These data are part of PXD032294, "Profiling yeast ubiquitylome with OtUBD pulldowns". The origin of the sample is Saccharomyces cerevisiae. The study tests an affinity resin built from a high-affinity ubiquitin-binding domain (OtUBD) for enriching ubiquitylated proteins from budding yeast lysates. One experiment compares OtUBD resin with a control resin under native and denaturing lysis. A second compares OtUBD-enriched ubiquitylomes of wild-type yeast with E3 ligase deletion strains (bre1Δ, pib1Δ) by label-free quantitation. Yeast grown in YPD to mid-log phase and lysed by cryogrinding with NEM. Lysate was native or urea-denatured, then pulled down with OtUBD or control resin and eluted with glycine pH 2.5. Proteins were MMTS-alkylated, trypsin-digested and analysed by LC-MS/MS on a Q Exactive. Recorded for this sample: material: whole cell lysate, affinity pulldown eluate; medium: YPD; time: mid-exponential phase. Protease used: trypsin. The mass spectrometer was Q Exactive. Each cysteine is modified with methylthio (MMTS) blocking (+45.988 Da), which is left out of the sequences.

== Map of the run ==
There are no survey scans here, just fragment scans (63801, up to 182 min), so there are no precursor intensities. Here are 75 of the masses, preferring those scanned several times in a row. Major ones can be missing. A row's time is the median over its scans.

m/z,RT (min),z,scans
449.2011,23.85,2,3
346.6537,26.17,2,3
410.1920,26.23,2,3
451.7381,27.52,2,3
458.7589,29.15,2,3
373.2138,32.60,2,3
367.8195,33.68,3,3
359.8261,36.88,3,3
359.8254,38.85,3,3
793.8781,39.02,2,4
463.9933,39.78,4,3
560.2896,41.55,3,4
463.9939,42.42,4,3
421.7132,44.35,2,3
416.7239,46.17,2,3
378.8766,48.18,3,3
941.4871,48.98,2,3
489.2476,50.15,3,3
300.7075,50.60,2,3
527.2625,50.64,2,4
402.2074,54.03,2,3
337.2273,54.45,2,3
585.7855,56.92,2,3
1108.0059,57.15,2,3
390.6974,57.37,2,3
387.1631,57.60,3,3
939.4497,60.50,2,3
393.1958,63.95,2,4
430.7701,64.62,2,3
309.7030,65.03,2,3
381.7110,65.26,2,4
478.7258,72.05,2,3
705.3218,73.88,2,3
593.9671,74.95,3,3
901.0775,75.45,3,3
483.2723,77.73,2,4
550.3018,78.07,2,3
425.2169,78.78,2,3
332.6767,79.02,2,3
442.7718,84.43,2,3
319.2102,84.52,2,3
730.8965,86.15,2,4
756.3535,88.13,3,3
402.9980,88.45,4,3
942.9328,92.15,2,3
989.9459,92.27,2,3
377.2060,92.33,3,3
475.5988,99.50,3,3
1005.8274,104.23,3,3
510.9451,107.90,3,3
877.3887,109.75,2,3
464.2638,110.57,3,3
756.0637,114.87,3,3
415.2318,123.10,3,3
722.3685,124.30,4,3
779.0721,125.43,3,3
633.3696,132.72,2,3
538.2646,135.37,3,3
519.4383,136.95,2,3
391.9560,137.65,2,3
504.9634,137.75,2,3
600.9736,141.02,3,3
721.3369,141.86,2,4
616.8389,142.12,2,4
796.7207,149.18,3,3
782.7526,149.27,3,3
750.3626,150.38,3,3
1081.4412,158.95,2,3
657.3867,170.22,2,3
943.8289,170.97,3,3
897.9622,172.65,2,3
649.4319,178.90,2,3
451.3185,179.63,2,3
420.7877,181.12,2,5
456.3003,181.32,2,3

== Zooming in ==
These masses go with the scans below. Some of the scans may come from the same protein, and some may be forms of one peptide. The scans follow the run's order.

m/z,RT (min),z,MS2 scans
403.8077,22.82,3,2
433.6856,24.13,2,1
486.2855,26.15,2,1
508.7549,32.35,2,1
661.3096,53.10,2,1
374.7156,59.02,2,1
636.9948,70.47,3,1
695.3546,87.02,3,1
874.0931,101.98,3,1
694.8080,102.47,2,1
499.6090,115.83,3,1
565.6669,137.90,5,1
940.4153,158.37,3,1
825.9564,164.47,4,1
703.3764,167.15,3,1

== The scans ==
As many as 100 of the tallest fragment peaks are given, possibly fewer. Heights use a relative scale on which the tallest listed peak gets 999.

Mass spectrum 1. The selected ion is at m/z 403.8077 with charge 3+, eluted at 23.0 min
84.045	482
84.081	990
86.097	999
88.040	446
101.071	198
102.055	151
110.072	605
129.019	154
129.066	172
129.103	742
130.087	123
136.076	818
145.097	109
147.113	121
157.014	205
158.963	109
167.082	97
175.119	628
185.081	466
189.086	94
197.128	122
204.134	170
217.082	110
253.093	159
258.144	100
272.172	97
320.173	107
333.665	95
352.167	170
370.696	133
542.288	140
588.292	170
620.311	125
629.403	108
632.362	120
Explained peaks: nothing assigned
Sequence: none found

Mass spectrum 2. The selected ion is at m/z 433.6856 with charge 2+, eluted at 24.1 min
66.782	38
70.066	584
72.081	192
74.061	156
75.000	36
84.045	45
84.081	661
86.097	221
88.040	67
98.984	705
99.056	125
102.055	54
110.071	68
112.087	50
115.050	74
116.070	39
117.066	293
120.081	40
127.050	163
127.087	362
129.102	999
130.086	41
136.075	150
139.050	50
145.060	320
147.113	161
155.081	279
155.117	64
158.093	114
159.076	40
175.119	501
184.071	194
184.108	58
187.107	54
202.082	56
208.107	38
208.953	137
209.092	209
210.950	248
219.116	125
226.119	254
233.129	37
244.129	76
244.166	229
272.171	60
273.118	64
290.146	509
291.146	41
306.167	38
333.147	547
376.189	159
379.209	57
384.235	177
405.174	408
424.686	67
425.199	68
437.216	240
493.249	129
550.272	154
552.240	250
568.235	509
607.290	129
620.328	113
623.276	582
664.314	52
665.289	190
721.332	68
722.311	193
Explained peaks: 70.07 is imm(P), 88.04 is imm(D), 112.09 is imm(R-NH3), 117.07 is a2, 127.05 is b2-H2O, 136.08 is imm(Y), 145.06 is b2, 158.09 is y1-NH3, 175.12 is y1, 184.07 is b3-H2O, 202.08 is b3, 273.12 is y2-NH3, 290.15 is y2, 333.15 is y5++, 405.17 is y3, 568.24 is y4, 665.29 is y5, 722.31 is y6
Sequence: GSGPYDDR, 99%

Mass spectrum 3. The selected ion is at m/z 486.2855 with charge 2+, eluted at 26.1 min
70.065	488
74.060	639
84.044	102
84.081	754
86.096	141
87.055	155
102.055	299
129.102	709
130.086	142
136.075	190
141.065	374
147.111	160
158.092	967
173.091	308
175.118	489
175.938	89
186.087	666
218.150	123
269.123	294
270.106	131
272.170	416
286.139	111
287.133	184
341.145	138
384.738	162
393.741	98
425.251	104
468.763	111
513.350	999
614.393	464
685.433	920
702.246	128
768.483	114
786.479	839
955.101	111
Explained peaks: 70.07 is imm(P), 74.06 is imm(T), 84.08 is imm(K-NH3), 86.10 is imm(L/I), 87.06 is a1, 158.09 is a2, 173.09 is internal AT, 175.12 is y1, 186.09 is b2, 269.12 is b3-H2O, 270.11 is b3-NH3, 287.13 is b3, 341.15 is b4-NH3, 384.74 is y7-H2O++, 393.74 is y7++, 513.35 is y4, 614.39 is y5, 685.43 is y6, 786.48 is y7
Sequence: NATATPIKR, 99%

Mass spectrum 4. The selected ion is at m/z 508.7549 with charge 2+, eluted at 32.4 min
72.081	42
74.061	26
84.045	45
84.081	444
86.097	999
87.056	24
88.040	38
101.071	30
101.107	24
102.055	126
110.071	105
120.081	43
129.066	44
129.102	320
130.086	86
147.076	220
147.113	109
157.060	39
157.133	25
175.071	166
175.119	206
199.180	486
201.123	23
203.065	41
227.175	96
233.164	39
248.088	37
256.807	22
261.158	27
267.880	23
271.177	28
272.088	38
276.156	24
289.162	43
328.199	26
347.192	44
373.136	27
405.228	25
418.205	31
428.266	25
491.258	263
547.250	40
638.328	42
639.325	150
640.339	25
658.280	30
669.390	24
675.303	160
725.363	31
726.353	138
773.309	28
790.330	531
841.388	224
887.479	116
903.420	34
Explained peaks: 84.05 is imm(E-H2O), 86.10 is imm(L/I), 87.06 is imm(N), 88.04 is imm(D), 101.07 is imm(Q), 102.06 is imm(E), 175.12 is y1, 199.18 is a2, 227.18 is b2, 289.16 is y2, 373.14 is internal DQE, 418.21 is y3, 547.25 is y4, 658.28 is y5-NH3, 675.30 is y5, 773.31 is y6-NH3, 790.33 is y6, 903.42 is y7
Sequence: LIDQEENR, 99%
Probable second peptide in the scan: KGAAIVEAEK (2+, m/z 508.29): 147.11 is y1, 276.16 is y2, 328.20 is b4, 347.19 is y3, 669.39 is b7, 887.48 is y9

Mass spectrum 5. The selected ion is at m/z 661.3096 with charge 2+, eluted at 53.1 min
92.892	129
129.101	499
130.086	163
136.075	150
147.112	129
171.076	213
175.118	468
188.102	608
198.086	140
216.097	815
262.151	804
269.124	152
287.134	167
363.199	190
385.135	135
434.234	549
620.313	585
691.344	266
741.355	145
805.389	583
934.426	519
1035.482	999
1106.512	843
Explained peaks: 175.12 is y1, 188.10 is a2, 198.09 is b2-H2O, 216.10 is b2, 262.15 is y2, 269.12 is b3-H2O, 287.13 is b3, 363.20 is y3, 434.23 is y4, 620.31 is y5, 691.34 is y6, 805.39 is y7, 934.43 is y8, 1035.48 is y9, 1106.51 is y10
Sequence: NTATENAWATSR, 99%

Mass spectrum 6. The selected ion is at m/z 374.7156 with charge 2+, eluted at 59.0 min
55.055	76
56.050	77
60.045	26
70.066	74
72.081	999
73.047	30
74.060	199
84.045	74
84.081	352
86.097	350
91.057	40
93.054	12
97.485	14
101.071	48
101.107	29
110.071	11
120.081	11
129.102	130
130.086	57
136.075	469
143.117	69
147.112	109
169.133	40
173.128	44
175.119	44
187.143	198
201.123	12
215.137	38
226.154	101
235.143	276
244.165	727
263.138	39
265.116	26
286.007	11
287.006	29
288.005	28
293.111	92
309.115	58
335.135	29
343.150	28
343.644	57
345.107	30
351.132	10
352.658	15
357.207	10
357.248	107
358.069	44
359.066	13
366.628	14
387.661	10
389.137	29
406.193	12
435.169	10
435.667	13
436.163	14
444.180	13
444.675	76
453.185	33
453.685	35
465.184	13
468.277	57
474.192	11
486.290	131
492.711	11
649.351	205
Explained peaks: nothing assigned
Sequence: no confident match

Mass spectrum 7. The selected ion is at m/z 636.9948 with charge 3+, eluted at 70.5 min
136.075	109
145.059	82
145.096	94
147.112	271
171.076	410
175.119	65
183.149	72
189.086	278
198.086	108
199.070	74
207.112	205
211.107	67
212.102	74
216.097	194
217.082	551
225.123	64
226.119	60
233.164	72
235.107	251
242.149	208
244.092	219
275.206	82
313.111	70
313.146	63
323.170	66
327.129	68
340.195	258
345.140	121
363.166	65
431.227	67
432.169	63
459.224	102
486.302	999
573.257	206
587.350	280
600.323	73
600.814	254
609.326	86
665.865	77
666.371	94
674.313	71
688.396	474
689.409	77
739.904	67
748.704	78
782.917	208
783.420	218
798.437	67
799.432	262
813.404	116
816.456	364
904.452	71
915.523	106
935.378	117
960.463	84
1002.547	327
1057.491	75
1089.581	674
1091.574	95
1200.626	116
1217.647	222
Explained peaks: 147.11 is y1, 189.09 is a2, 198.09 is internal QS-H2O, 199.07 is b2-H2O, 207.11 is internal SF-CO, 212.10 is internal PN, 216.10 is internal QS, 217.08 is b2, 235.11 is internal SF, 242.15 is internal LQ, 244.09 is internal DQ, 275.21 is y2, 327.13 is b3-H2O, 340.20 is internal PNK, 345.14 is b3, 363.17 is internal QSF, 432.17 is b4, 486.30 is y4, 587.35 is y5, 600.32 is y11-H2O++, 600.81 is y11-NH3++, 609.33 is y11++, 665.87 is y12++, 666.37 is y12++ isotope, 674.31 is b6-H2O, 688.40 is y6, 782.92 is y14++, 783.42 is y14++ isotope, 798.44 is y7-H2O, 799.43 is y7-NH3, 816.46 is y7, 904.45 is y16++, 915.52 is y8, 1002.55 is y9, 1089.58 is y10, 1200.63 is y11-NH3, 1217.65 is y11
Sequence: TDQSFLQSSVQTTPNKK, 99%

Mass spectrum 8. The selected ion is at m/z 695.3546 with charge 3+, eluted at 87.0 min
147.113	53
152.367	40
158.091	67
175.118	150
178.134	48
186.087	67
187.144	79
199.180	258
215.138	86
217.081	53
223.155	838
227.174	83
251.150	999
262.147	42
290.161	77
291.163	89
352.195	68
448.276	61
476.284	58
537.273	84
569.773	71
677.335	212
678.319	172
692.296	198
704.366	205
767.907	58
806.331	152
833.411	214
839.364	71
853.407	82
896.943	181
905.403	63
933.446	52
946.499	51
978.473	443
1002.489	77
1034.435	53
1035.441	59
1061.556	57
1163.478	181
Explained peaks: 158.09 is y1-NH3, 175.12 is y1, 262.15 is y2, 476.28 is y4, 569.77 is b9++, 704.37 is y6, 767.91 is y13++, 833.41 is y7, 853.41 is b6, 896.94 is y15++, 946.50 is y8, 978.47 is y16++
Sequence: KYEEFRDVAIENNTLSR, 99%

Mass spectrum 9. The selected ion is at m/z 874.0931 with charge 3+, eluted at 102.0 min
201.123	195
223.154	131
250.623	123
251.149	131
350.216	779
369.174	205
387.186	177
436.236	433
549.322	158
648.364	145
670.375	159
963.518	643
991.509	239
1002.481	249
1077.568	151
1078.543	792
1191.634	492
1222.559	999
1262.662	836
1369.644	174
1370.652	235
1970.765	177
Explained peaks: 201.12 is internal SL, 223.15 is internal IH-CO, 251.15 is internal IH, 350.22 is b3, 387.19 is internal DSLA, 436.24 is y4, 549.32 is y5, 963.52 is b9, 1002.48 is y9, 1077.57 is b10, 1222.56 is y11, 1369.64 is y12, 1370.65 is y12 isotope
Sequence: VIHINDSLANSSFGYSDNHISTTK, 90%

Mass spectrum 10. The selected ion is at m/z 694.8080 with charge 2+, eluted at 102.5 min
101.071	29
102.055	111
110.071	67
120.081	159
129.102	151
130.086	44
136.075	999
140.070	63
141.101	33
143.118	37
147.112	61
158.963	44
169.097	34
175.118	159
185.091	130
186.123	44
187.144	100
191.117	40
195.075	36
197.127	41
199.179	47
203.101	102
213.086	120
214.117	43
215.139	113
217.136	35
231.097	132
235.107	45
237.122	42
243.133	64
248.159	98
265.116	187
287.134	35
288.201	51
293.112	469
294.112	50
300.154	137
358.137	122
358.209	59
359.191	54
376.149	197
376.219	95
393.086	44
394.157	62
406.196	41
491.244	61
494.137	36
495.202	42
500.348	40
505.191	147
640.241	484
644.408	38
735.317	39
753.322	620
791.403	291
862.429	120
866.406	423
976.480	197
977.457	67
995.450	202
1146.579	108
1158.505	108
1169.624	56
Explained peaks: 101.07 is imm(Q), 102.06 is a1, 129.10 is y1-H2O, 130.09 is y1-NH3, 136.08 is imm(Y), 147.11 is y1, 203.10 is a2, 213.09 is b2-H2O, 231.10 is b2, 237.12 is internal TY-CO, 248.16 is y2, 265.12 is internal TY, 293.11 is internal YE, 358.21 is y3-H2O, 359.19 is y3-NH3, 376.15 is b3-H2O, 376.22 is y3, 393.09 is internal CDQ, 394.16 is b3, 406.20 is internal YEI, 491.24 is y4, 494.14 is internal CDQT, 505.19 is b4-H2O, 640.24 is y5, 735.32 is y6-H2O, 753.32 is y6, 866.41 is y7, 995.45 is y8, 1158.51 is y9
Sequence: ETYEIICDQTK, 99%
Probable second peptide in the scan: LEGLNAPENYIR (2+, m/z 694.86): 175.12 is y1, 243.13 is b2, 288.20 is y2, 300.15 is b3, 791.40 is y6, 976.48 is y8, 1146.58 is y10

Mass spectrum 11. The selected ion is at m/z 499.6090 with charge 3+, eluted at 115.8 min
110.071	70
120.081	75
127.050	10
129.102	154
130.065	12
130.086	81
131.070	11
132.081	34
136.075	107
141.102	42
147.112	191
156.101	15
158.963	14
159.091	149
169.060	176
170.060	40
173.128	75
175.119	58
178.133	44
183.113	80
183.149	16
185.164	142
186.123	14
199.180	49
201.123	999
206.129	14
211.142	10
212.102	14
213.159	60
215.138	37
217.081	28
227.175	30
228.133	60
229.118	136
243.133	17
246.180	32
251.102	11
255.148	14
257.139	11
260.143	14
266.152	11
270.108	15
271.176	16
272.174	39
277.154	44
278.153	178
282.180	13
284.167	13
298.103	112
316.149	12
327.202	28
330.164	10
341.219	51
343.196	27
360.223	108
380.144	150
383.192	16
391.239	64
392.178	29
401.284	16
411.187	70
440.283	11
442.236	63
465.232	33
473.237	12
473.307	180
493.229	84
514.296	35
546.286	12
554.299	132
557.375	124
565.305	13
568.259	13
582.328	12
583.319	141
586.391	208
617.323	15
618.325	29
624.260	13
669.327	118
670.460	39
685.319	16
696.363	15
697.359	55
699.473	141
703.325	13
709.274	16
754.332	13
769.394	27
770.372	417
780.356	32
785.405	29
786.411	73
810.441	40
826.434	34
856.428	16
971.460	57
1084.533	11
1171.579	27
Explained peaks: 110.07 is imm(H), 129.10 is y1-H2O, 130.09 is y1-NH3, 147.11 is y1, 159.09 is imm(W), 185.16 is a2, 213.16 is b2, 284.17 is y2, 565.31 is y5-H2O, 583.32 is y5, 769.39 is y6, 856.43 is y7, 971.46 is y8, 1084.53 is y9, 1171.58 is y10
Sequence: IVISIDSWPTTHK, 99%

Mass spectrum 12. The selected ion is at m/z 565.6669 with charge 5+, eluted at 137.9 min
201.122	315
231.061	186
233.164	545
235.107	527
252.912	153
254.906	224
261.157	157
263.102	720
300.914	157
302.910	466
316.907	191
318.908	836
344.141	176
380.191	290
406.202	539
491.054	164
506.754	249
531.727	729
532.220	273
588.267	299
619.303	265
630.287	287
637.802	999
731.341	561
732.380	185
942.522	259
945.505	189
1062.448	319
Explained peaks: 344.14 is internal DID, 406.20 is y4, 506.75 is b9++, 531.73 is y10++, 588.27 is y11++, 630.29 is y6, 637.80 is b11++, 731.34 is y7, 1062.45 is y10
Sequence: RKPGEDDTLFDIDFLDDTTSHSGSR, 90%

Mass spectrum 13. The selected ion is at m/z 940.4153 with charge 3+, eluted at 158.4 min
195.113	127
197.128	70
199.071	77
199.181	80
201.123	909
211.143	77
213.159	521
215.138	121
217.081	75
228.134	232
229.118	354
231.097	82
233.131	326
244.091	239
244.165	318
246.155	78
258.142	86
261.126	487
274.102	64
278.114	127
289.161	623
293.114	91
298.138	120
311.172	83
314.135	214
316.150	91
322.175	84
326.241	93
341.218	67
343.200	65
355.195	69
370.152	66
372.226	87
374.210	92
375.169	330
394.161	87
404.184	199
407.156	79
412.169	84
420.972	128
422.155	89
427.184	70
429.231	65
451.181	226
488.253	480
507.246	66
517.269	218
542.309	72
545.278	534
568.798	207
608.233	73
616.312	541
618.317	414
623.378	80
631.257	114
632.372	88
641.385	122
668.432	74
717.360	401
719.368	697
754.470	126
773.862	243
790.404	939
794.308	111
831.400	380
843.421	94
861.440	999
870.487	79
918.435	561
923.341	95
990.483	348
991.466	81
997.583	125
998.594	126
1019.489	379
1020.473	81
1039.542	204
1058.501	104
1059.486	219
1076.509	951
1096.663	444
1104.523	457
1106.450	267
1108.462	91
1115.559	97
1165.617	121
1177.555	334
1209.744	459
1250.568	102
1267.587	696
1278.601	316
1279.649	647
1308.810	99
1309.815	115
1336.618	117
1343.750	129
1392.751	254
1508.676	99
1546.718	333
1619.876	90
Explained peaks: 201.12 is a2, 229.12 is b2, 274.10 is internal SEG, 289.16 is y2, 298.14 is b3-H2O, 316.15 is b3, 404.18 is y3, 407.16 is internal YNE, 422.16 is internal EYE, 427.18 is b4-H2O, 517.27 is y4, 608.23 is internal YEEW, 618.32 is y5, 631.26 is b6, 719.37 is y6, 790.40 is y7, 794.31 is b7, 843.42 is y8-H2O, 861.44 is y8, 990.48 is y9, 1104.52 is y10, 1250.57 is y11-NH3, 1267.59 is y11
Sequence: DISEGEYEEWNSIYNEAATTLDNR, 99%
Probable second peptide in the scan: VLLSEVIDKVIVTETTGTSNTAGGNAAR (3+, m/z 939.50): 213.16 is b2, 246.16 is y2, 326.24 is b3, 488.25 is y5, 545.28 is y6, 616.31 is y7, 641.39 is b6, 717.36 is y8, 754.47 is b7, 831.40 is y9, 918.44 is y10, 997.58 is b9, 1019.49 is y11, 1076.51 is y12, 1096.66 is b10, 1177.56 is y13, 1209.74 is b11, 1278.60 is y14, 1308.81 is b12

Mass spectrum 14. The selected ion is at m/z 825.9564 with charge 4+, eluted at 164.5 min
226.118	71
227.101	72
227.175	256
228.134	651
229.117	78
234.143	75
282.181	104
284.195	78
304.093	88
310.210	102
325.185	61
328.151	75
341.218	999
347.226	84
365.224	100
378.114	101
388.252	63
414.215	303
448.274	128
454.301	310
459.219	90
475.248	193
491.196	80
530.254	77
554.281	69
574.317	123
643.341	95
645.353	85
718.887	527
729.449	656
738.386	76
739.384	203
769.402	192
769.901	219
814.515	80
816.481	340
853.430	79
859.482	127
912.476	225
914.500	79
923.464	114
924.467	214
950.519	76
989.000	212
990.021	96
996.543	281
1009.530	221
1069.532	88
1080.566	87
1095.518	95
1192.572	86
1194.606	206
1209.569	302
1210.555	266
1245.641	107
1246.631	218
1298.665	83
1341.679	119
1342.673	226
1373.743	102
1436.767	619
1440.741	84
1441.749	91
Explained peaks: 228.13 is b2, 284.20 is internal LIG, 328.15 is internal PET, 341.22 is b3, 388.25 is y4, 454.30 is b4, 645.35 is y6, 718.89 is y13++, 859.48 is y8, 996.54 is y9, 1436.77 is y13
Sequence: NLILIGATAIEDKLQDGVPETIHTLQEAGIK, 90%

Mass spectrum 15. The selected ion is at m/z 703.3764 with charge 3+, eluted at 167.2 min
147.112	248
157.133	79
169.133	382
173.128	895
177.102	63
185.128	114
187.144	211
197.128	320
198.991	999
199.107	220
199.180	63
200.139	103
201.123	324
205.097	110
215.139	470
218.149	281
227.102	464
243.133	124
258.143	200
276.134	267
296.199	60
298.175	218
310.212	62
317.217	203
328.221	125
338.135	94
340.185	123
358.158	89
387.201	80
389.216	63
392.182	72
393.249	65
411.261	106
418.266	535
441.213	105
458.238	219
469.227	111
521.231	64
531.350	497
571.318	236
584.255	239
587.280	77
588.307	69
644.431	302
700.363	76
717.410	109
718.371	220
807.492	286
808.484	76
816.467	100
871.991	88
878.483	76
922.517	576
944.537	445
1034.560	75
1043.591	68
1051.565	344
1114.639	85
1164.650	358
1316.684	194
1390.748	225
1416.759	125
Explained peaks: 147.11 is y1, 157.13 is internal AL-CO, 173.13 is a2, 177.10 is internal GF-CO, 185.13 is internal AL, 187.14 is internal LT-CO, 197.13 is internal LT-H2O, 199.11 is internal EP-CO, 200.14 is y2-H2O, 201.12 is b2, 205.10 is internal GF, 215.14 is internal LT, 218.15 is y2, 227.10 is internal EP, 243.13 is internal LE, 258.14 is b3, 276.13 is internal GFA, 310.21 is internal LLT-H2O, 317.22 is y3, 328.22 is internal LLT, 340.19 is internal LEP, 358.16 is internal LED, 387.20 is b4-H2O, 389.22 is internal LGFA, 392.18 is internal DYL, 418.27 is y4, 458.24 is b5-H2O, 469.23 is internal LEPE, 531.35 is y5, 571.32 is b6-H2O, 584.26 is internal PELED, 644.43 is y6, 700.36 is b7-H2O, 718.37 is b7, 807.49 is y7, 922.52 is y8, 1051.57 is y9, 1164.65 is y10, 1390.75 is y12
Sequence: SLGFALEPELEDYLLTVAK, 99%

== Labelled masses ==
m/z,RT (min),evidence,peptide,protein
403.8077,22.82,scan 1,unknown,-
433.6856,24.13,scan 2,GSGPYDDR,VTC1
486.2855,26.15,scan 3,NATATPIKR,DRS2
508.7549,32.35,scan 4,LIDQEENR,AMN1
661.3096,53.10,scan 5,NTATENAWATSR,AMN1
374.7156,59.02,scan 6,unknown,-
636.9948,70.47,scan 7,TDQSFLQSSVQTTPNKK,AMN1
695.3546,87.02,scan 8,KYEEFRDVAIENNTLSR,RRP43
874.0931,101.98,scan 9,VIHINDSLANSSFGYSDNHISTTK,DRS2
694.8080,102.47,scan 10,ETYEIICDQTK,RRP43
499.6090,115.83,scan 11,IVISIDSWPTTHK,DIS3
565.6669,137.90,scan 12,RKPGEDDTLFDIDFLDDTTSHSGSR,DRS2
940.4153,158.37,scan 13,DISEGEYEEWNSIYNEAATTLDNR,DRS2
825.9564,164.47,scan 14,NLILIGATAIEDKLQDGVPETIHTLQEAGIK,DRS2
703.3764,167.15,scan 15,SLGFALEPELEDYLLTVAK,DRS2

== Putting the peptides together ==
- Scans 3, 9, 12, 13, 14 and 15: 6 peptides of Phospholipid-transporting ATPase DRS2 (DRS2, P39524). These scans cover residues 11-35, 184-207, 429-437, 763-786, 800-830 and 901-919 of its 1355 residues.
- Scans 4, 5 and 7: 3 peptides of Antagonist of mitotic exit network protein 1 (AMN1, P38285). These scans cover residues 81-97, 113-124 and 514-521 of its 549 residues.
- Scans 8 and 10: 2 peptides of Exosome complex component RRP43 (RRP43, P25359). These scans cover residues 45-61 and 270-280 of its 394 residues.